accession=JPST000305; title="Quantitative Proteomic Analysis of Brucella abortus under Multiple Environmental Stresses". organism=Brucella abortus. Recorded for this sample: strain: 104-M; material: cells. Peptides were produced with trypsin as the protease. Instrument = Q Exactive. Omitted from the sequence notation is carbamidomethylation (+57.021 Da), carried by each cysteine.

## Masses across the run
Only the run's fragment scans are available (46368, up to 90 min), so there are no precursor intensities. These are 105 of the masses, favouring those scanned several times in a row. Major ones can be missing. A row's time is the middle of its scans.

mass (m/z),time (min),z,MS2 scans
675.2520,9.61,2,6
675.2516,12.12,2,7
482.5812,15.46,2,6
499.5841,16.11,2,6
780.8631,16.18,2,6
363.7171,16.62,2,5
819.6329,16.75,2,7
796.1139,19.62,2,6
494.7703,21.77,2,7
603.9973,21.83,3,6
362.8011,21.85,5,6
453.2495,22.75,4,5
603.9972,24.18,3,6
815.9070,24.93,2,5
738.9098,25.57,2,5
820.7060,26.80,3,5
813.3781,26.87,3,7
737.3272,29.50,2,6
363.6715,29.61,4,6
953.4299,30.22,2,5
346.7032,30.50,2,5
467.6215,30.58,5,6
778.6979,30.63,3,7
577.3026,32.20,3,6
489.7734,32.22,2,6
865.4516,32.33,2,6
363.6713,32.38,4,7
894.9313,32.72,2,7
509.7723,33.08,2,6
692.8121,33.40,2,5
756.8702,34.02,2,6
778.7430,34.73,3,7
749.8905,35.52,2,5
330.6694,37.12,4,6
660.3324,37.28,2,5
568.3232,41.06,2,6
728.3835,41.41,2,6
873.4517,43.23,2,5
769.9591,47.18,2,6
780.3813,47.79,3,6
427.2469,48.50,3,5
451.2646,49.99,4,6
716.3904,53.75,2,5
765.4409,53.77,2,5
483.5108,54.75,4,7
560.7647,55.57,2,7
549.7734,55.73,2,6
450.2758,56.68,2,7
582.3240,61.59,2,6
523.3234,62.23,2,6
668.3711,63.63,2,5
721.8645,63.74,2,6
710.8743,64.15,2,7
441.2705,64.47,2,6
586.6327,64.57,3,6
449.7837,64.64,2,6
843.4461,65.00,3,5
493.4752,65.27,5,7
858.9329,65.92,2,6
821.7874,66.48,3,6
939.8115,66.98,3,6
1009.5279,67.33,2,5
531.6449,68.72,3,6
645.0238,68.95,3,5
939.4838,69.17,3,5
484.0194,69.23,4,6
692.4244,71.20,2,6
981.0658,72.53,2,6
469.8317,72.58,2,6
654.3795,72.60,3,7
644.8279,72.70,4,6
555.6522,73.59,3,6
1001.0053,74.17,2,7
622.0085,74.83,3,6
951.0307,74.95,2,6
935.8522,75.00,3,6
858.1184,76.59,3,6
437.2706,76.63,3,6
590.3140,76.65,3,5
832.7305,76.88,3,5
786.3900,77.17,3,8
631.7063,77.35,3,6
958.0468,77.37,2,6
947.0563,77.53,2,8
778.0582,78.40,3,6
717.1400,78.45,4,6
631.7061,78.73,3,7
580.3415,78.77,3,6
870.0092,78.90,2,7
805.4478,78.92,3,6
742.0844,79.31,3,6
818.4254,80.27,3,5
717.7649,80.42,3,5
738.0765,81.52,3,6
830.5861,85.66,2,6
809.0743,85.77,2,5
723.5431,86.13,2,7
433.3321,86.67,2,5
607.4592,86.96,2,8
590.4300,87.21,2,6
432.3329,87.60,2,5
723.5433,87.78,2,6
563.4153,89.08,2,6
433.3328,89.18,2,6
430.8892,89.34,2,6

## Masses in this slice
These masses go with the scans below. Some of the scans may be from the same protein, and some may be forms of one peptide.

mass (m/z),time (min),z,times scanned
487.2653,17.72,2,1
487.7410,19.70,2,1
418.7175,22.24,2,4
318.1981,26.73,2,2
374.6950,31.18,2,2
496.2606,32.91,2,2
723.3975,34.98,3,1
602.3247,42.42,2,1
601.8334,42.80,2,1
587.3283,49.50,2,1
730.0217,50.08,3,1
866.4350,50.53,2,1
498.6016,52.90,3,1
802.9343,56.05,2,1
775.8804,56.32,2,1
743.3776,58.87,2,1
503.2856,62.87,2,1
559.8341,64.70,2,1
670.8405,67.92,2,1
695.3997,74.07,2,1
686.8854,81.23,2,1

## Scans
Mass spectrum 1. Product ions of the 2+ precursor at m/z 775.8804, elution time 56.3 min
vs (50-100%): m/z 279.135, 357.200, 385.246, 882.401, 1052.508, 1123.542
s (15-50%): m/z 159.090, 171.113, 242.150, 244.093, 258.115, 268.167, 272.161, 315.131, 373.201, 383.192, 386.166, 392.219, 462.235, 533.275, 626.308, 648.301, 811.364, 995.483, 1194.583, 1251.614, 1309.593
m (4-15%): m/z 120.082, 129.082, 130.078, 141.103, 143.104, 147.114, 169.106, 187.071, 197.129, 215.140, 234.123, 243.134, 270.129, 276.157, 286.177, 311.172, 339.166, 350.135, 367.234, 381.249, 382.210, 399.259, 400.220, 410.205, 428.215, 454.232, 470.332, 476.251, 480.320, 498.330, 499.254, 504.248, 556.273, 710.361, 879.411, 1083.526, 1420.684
Candidates:
1. LGADAAGLAYDAWEK, 0.99
Source protein: Signal recognition particle receptor FtsY (ftsY, Q57AW4)
Matched peaks: 147.11 y1 | 159.09 Imm-W | 171.11 b2 | 187.07 int(AD) | 242.15 b3 | 244.09 int(GAD) | 276.16 y2 | 315.13 int(GADA) | 339.17 b4-18 | 350.14 int(AYD) | 400.22 a5 | 410.21 b5-18 | 428.22 b5 | 462.24 y3 | 499.25 b6 | 533.28 y4 | 556.27 b7 | 648.30 y5 | 811.36 y6 | 882.40 y7 | 995.48 y8 | 1052.51 y9 | 1123.54 y10 | 1194.58 y11

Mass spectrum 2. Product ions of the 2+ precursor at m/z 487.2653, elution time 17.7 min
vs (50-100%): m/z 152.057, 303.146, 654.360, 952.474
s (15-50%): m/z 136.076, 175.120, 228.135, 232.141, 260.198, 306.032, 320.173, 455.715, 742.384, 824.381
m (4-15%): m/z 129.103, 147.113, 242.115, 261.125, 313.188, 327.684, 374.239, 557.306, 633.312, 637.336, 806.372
Candidates:
1. YRPPVEGR, 0.98
Source protein: propionyl-CoA carboxylase (pccA, Q57CV2)
Matched peaks: 136.08 Imm-Y | 175.12 y1 | 232.14 y2 | 303.15 b2-17 | 320.17 b2 | 327.68 y6^2+ | 557.31 y5 | 637.34 y6-17 | 654.36 y6 | 742.38 b6

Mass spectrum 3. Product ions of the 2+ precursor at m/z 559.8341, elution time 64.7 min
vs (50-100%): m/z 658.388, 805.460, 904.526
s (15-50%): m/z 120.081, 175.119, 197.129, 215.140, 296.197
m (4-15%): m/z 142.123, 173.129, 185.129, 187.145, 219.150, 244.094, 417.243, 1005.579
Candidates:
1. LTVFGALIER, 0.99
Source protein: tRNA(Ile)-lysidine synthase (tilS, Q57BI8)
Matched peaks: 120.08 Imm-F | 175.12 y1 | 185.13 int(AL) | 187.15 a2 | 197.13 b2-18 | 215.14 b2 | 296.20 b3-18 | 417.24 y3 | 658.39 y6 | 805.46 y7 | 904.53 y8 | 1005.58 y9

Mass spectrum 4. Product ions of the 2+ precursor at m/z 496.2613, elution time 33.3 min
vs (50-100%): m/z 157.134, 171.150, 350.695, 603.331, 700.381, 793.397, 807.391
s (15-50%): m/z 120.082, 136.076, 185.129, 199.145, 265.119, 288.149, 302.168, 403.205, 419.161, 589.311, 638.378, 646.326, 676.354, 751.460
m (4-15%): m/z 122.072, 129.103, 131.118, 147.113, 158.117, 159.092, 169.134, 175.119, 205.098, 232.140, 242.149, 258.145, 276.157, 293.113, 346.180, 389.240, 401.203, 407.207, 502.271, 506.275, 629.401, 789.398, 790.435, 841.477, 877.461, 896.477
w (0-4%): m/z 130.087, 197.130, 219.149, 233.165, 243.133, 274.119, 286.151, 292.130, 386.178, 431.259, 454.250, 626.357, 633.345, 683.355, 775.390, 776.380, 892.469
Candidates:
1. AIMSAEIEK, 0.99
Source protein: Signal recognition particle receptor FtsY (ftsY, Q57AW4)
Matched peaks: 129.10 y1-18 | 130.09 y1-17 | 147.11 y1 | 157.13 a2 | 185.13 b2 | 258.15 y2-18 | 276.16 y2 | 389.24 y3 | 401.20 int(SAEI) | 403.21 b4 | 419.16 int(MSAE) | 589.31 y5 | 676.35 y6 | 807.39 y7
Another precursor seems to contribute: VVFGSVGGGGR/2 at m/z 496.27, with 175.12 y1 | 199.15 b2 | 232.14 y2 | 502.27 y6 | 646.33 y8 | 793.40 y9 | 892.47 y10

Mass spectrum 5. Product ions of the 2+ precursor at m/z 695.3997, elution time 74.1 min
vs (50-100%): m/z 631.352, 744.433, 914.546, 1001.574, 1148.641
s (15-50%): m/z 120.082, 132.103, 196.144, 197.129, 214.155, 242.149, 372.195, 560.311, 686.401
Candidates:
1. QLFSGLLASIAGGR, 0.90
Source protein: tRNA(Ile)-lysidine synthase (tilS, Q57BI8)
Matched peaks: 120.08 Imm-F | 214.16 a2 | 242.15 b2 | 372.20 b3-17 | 560.31 y6 | 631.35 y7 | 744.43 y8 | 914.55 y10 | 1001.57 y11 | 1148.64 y12

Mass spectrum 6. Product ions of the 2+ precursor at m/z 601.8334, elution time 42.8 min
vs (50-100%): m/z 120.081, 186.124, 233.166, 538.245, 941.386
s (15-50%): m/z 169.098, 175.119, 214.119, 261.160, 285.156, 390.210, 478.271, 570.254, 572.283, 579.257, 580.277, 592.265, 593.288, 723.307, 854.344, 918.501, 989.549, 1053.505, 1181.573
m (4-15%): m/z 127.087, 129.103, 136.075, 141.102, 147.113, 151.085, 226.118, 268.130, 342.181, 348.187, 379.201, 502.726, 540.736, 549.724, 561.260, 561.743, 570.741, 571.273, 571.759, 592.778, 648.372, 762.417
Candidates:
1. NVAGVNGLVMTK, 0.99
Source protein: Signal recognition particle receptor FtsY (ftsY, Q57AW4)
Matched peaks: 129.10 y1-18 | 147.11 y1 | 186.12 a2 | 214.12 b2 | 268.13 b3-17 | 285.16 b3 | 342.18 b4 | 379.20 y3 | 478.27 y4 | 648.37 y6 | 762.42 y7 | 918.50 y9 | 989.55 y10

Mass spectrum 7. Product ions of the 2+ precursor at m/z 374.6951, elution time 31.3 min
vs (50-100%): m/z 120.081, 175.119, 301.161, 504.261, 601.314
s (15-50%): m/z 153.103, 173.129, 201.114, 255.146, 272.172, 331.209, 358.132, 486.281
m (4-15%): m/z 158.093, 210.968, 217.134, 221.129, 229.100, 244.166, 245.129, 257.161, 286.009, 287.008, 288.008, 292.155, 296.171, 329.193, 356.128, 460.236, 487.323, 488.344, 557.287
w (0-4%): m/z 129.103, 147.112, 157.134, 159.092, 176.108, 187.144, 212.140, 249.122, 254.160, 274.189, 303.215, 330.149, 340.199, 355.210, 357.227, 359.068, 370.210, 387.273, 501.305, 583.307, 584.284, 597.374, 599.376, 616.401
Candidates: no reliable match

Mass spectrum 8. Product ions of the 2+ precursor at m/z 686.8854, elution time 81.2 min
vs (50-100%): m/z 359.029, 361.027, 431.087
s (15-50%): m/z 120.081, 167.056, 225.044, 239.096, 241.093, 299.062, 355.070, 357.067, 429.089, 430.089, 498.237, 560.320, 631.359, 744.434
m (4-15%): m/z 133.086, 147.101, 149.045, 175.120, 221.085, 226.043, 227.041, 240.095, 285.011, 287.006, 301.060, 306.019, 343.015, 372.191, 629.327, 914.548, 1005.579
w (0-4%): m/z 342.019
Relative to scan 5, the neutral mass is about 17.03 Da lighter. Recurring here: that scan's y6, y7, y8 and y10.
Candidates:
1. (pyro)-QLFSGLLASIAGGR, 0.90
Source protein: tRNA(Ile)-lysidine synthase (tilS, Q57BI8)
Matched peaks: 120.08 Imm-F | 175.12 y1 | 372.19 b3 | 498.24 b5-18 | 560.32 y6 | 629.33 b6 | 631.36 y7 | 744.43 y8 | 914.55 y10

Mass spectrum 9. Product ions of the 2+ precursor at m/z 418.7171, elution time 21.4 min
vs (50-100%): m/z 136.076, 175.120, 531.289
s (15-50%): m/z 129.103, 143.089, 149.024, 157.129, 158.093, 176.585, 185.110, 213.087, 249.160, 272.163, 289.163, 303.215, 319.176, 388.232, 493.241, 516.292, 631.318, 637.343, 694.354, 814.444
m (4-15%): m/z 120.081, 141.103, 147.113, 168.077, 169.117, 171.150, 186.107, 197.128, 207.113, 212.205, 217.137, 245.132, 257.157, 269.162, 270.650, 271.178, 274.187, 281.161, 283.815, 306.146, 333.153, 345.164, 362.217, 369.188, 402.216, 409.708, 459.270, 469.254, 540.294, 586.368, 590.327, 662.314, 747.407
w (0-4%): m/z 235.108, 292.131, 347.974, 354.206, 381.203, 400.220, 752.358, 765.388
Candidates:
1. AAYLEGGR, 0.95
Source protein: Branched-chain amino acid ABC transporter, ATP-binding protein (BruAb1_1769, Q57B97)
Matched peaks: 136.08 Imm-Y | 158.09 y1-17 | 175.12 y1 | 289.16 y3 | 306.15 b3 | 409.71 parent-18^2+ | 531.29 y5 | 662.31 b7 | 694.35 y6 | 765.39 y7

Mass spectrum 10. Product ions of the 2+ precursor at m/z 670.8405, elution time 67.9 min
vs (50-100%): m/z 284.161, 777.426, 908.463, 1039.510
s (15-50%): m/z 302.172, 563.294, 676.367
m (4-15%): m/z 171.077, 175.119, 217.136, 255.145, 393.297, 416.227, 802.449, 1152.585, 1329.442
Candidates:
1. STLMMTIFGSPR, 0.99
Source protein: Branched-chain amino acid ABC transporter, ATP-binding protein (BruAb1_1769, Q57B97)
Matched peaks: 171.08 b2-18 | 175.12 y1 | 255.15 y2-17 | 284.16 b3-18 | 302.17 b3 | 416.23 y4 | 563.29 y5 | 676.37 y6 | 777.43 y7 | 908.46 y8 | 1039.51 y9 | 1152.59 y10

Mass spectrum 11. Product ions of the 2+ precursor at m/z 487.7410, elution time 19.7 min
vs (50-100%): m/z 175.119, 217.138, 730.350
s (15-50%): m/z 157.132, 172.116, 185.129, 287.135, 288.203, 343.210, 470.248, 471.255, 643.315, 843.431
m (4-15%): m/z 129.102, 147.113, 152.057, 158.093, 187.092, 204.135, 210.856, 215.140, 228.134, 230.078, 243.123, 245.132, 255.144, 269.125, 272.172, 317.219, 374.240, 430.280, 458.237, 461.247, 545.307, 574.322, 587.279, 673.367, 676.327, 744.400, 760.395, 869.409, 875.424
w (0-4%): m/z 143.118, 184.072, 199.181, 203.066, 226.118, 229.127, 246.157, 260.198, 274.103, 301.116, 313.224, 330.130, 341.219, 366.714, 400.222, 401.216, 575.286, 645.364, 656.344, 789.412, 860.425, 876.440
Candidates:
1. MLSGQDAPR, 0.99
Source protein: tRNA(Ile)-lysidine synthase (tilS, Q57BI8)
Matched peaks: 158.09 y1-17 | 175.12 y1 | 217.14 a2 | 245.13 b2 | 255.14 y2-17 | 272.17 y2 | 301.12 int(GQD) | 343.21 y3 | 458.24 y4 | 643.32 y6 | 730.35 y7 | 843.43 y8

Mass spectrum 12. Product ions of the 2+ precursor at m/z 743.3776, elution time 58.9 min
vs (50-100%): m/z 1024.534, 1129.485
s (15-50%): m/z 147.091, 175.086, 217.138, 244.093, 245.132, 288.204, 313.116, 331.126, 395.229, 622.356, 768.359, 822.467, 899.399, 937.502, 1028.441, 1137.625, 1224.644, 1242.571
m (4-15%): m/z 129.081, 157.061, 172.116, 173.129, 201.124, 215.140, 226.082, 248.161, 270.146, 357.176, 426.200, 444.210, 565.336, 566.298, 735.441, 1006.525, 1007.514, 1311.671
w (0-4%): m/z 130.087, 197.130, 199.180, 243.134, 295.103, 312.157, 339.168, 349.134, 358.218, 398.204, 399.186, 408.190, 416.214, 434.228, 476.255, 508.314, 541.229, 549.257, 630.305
Candidates:
1. SSSSLSDSIGGIFTK, 0.99
Source protein: Signal recognition particle receptor FtsY (ftsY, Q57AW4)
Matched peaks: 130.09 y1-17 | 157.06 b2-18 | 173.13 int(SL-28) | 201.12 int(SL) | 244.09 b3-18 | 248.16 y2 | 331.13 b4-18 | 349.13 b4 | 395.23 y3 | 444.21 b5-18 | 508.31 y4 | 549.26 b6 | 565.34 y5 | 622.36 y6 | 735.44 y7 | 822.47 y8 | 937.50 y9 | 1006.53 y10-18 | 1007.51 y10-17 | 1024.53 y10 | 1137.63 y11 | 1224.64 y12 | 1311.67 y13
Another precursor seems to contribute: MLITEMSDYDIR/2 at m/z 743.85, with 245.13 b2 | 288.20 y2 | 358.22 b3 | 566.30 y4 | 899.40 y7 | 1028.44 y8 | 1129.49 y9 | 1242.57 y10

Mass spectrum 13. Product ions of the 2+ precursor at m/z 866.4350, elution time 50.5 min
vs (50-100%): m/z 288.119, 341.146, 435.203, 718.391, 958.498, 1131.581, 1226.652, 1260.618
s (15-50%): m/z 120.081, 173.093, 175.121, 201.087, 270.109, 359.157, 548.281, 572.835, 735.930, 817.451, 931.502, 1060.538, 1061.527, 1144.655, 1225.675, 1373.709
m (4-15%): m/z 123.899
Candidates:
1. AESALEAENVGLLCQK, 0.99
Source protein: tRNA(Ile)-lysidine synthase (tilS, Q57BI8)
Matched peaks: 173.09 a2 | 201.09 b2 | 270.11 b3-18 | 288.12 b3 | 341.15 b4-18 | 359.16 b4 | 435.20 y3 | 548.28 y4 | 718.39 y6 | 817.45 y7 | 931.50 y8 | 1060.54 y9 | 1131.58 y10 | 1260.62 y11 | 1373.71 y12

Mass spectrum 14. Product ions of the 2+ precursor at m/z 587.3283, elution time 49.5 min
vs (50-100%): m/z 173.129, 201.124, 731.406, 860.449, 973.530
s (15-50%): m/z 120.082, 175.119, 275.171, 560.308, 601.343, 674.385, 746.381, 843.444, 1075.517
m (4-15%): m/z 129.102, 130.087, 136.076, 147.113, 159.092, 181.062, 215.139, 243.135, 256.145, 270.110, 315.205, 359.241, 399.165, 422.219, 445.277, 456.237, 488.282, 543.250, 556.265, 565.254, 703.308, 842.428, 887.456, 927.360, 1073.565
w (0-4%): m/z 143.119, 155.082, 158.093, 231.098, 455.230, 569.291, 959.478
Candidates:
1. SLLEGSVELAR, 0.99
Source protein: tRNA(Ile)-lysidine synthase (tilS, Q57BI8)
Matched peaks: 158.09 y1-17 | 173.13 a2 | 175.12 y1 | 201.12 b2 | 215.14 int(LE-28) | 243.14 int(LE) | 359.24 y3 | 422.22 y8-17^2+ | 488.28 y4 | 569.29 b6-18 | 674.39 y6 | 731.41 y7 | 860.45 y8 | 973.53 y9

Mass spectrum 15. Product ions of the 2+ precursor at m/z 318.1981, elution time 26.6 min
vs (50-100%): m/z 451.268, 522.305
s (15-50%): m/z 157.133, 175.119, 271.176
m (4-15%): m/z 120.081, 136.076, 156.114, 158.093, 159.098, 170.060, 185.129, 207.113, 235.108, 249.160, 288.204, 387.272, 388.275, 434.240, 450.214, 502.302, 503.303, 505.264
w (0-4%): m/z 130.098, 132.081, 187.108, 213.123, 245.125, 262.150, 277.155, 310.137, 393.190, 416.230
Candidates: unknown

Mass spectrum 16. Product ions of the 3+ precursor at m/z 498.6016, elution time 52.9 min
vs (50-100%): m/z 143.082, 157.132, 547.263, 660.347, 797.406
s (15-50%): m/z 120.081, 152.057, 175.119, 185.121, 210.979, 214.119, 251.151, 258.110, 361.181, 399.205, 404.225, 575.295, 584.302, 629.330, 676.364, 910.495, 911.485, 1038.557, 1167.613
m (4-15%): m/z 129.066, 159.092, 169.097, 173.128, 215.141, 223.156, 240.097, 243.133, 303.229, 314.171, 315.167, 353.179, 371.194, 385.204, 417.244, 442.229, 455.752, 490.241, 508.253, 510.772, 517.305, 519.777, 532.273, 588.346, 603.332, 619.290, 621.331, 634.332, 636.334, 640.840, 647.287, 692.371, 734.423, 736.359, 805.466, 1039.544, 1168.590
Candidates:
1. AAAIEQLHIWGER, 0.99
Source protein: Signal recognition particle receptor FtsY (ftsY, Q57AW4)
Matched peaks: 143.08 b2 | 159.09 Imm-W | 175.12 y1 | 214.12 b3 | 215.14 int(IE-28) | 223.16 int(LH-28) | 240.10 int(EQ-18) | 243.13 int(IE) | 251.15 int(LH) | 258.11 int(EQ) | 314.17 int(AIE) | 361.18 y3 | 371.19 int(IEQ) | 399.21 y6^2+ | 442.23 int(AIEQ) | 455.75 y7^2+ | 508.25 int(EQLH) | 510.77 y8-18^2+ | 519.78 y8^2+ | 547.26 y4 | 575.30 y9-18^2+ | 584.30 b6 | 640.84 y10^2+ | 660.35 y5 | 676.36 y11^2+ | 797.41 y6 | 910.50 y7 | 1038.56 y8 | 1167.61 y9

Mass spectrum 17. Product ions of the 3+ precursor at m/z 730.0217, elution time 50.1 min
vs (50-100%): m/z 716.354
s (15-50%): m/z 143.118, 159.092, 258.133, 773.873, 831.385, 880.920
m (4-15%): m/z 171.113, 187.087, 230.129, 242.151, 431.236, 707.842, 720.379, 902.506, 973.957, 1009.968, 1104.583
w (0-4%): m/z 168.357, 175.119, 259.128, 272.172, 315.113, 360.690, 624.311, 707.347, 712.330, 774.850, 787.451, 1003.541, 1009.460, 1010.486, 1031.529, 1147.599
Candidates:
1. GIAWVDDPSNANIDYERPR, 0.99
Source protein: tRNA(Ile)-lysidine synthase (tilS, Q57BI8)
Matched peaks: 143.12 a2 | 159.09 Imm-W | 171.11 b2 | 175.12 y1 | 242.15 b3 | 272.17 y2 | 360.69 y5^2+ | 624.31 y10^2+ | 707.35 y12-18^2+ | 707.84 y12-17^2+ | 716.35 y12^2+ | 720.38 y5 | 773.87 y13^2+ | 831.39 y14^2+ | 880.92 y15^2+ | 973.96 y16^2+

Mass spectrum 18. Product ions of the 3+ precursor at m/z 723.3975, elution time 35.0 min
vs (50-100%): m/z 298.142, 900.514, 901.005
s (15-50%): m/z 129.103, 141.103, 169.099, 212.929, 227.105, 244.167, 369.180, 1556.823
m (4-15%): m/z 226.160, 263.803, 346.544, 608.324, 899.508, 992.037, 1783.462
Candidates:
1. APEAPLAEEAAAPRPEPVKPK, 0.60
2. anything else, 0.40
Source protein: Signal recognition particle receptor FtsY (ftsY, Q57AW4), if the peptide is right
Matched peaks: 129.10 y1-18 | 141.10 a2 | 169.10 b2 | 227.11 int(PE) | 244.17 y2 | 298.14 b3 | 369.18 b4 | 900.51 y17^2+ | 992.04 y19-17^2+

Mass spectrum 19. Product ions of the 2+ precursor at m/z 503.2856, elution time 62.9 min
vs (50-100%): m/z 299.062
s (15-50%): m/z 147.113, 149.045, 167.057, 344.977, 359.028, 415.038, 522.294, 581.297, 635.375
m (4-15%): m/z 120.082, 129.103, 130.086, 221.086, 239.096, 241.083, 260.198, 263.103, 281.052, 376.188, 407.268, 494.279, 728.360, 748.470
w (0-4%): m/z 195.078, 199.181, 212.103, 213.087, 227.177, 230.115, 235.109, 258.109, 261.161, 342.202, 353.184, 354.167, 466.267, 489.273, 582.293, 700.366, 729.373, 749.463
Candidates:
1. QELIDFLK, 0.99
Source protein: tRNA(Ile)-lysidine synthase (tilS, Q57BI8)
Matched peaks: 120.08 Imm-F | 129.10 y1-18 | 130.09 y1-17 | 147.11 y1 | 230.12 a2 | 241.08 b2-17 | 258.11 b2 | 260.20 y2 | 342.20 int(LID) | 353.18 b3-18 | 354.17 b3-17 | 376.19 int(IDF) | 407.27 y3 | 466.27 b4-18 | 489.27 int(LIDF) | 494.28 parent-18^2+ | 522.29 y4 | 581.30 b5-18 | 635.38 y5 | 728.36 b6-18 | 748.47 y6

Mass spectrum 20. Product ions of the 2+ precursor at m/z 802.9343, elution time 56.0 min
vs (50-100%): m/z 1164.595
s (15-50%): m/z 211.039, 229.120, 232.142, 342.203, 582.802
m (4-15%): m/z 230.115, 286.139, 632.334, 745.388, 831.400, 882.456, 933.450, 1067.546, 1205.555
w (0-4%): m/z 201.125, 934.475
Candidates:
1. LDLVPGQHIVWDGR, 0.99
Source protein: tRNA(Ile)-lysidine synthase (tilS, Q57BI8)
Matched peaks: 201.13 a2 | 229.12 b2 | 232.14 y2 | 342.20 b3 | 582.80 y10^2+ | 632.33 y11^2+ | 745.39 y6 | 882.46 y7 | 1067.55 y9 | 1164.60 y10

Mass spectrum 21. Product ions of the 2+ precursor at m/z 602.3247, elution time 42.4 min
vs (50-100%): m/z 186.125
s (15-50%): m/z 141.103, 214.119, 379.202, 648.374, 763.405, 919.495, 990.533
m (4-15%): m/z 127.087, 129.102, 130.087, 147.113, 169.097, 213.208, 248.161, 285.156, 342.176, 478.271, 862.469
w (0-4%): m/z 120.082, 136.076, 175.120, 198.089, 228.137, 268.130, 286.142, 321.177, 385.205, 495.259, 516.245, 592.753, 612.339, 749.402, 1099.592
Relative to scan 6, this peptide measures about 0.98 Da heavier. Recurring here: scan 6's b2, b3, b4, y1, y3, y4 and y6. Moved by the same mass: that scan's y7 to 763.41, y9 to 919.50, y10 to 990.53.
Candidates:
1. NVAGVN(deam)GLVMTK, 0.99
Source protein: Signal recognition particle receptor FtsY (ftsY, Q57AW4)
Matched peaks: 129.10 y1-18 | 130.09 y1-17 | 147.11 y1 | 186.13 a2 | 214.12 b2 | 248.16 y2 | 268.13 b3-17 | 285.16 b3 | 286.14 int(N(deam)GL) | 342.18 b4 | 379.20 y3 | 478.27 y4 | 648.37 y6 | 763.41 y7 | 862.47 y8 | 919.50 y9 | 990.53 y10

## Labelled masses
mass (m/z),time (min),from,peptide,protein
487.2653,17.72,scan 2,YRPPVEGR,pccA
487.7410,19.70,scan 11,MLSGQDAPR,tilS
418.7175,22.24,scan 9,AAYLEGGR,"Branched-chain amino acid ABC transporter, ATP-binding protein (Q57B97)"
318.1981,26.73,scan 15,unassigned,-
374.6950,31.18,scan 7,unassigned,-
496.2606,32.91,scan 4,AIMSAEIEK,ftsY
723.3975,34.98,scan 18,APEAPLAEEAAAPRPEPVKPK (uncertain),"ftsY, if the peptide is right"
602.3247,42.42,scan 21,NVAGVN(deam)GLVMTK,ftsY
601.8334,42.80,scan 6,NVAGVNGLVMTK,ftsY
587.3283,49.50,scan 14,SLLEGSVELAR,tilS
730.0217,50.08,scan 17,GIAWVDDPSNANIDYERPR,tilS
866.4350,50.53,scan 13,AESALEAENVGLLCQK,tilS
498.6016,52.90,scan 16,AAAIEQLHIWGER,ftsY
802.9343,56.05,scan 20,LDLVPGQHIVWDGR,tilS
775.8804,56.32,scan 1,LGADAAGLAYDAWEK,ftsY
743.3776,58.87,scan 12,SSSSLSDSIGGIFTK,ftsY
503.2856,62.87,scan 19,QELIDFLK,tilS
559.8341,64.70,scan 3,LTVFGALIER,tilS
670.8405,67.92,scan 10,STLMMTIFGSPR,"Branched-chain amino acid ABC transporter, ATP-binding protein (Q57B97)"
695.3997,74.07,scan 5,QLFSGLLASIAGGR,tilS
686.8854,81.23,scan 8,(pyro)-QLFSGLLASIAGGR,tilS

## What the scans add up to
- Scans 1, 4, 6, 12, 16 and 21: 5 peptides of Signal recognition particle receptor FtsY (ftsY, Q57AW4). These scans cover residues 173-187, 235-243, 301-313, 323-337 and 403-414 of its 463 residues. Scan 18 may belong here too.
- Scans 3, 5, 8, 11, 13, 14, 17, 19 and 20: 8 peptides of tRNA(Ile)-lysidine synthase (tilS, Q57BI8). These scans cover residues 61-76, 154-164, 182-200, 266-279, 294-302, 304-313, 332-345 and 364-371 of its 448 residues.
- Scans 9 and 10: 2 peptides of Branched-chain amino acid ABC transporter, ATP-binding protein (BruAb1_1769, Q57B97). These scans cover residues 53-64 and 241-248 of its 249 residues.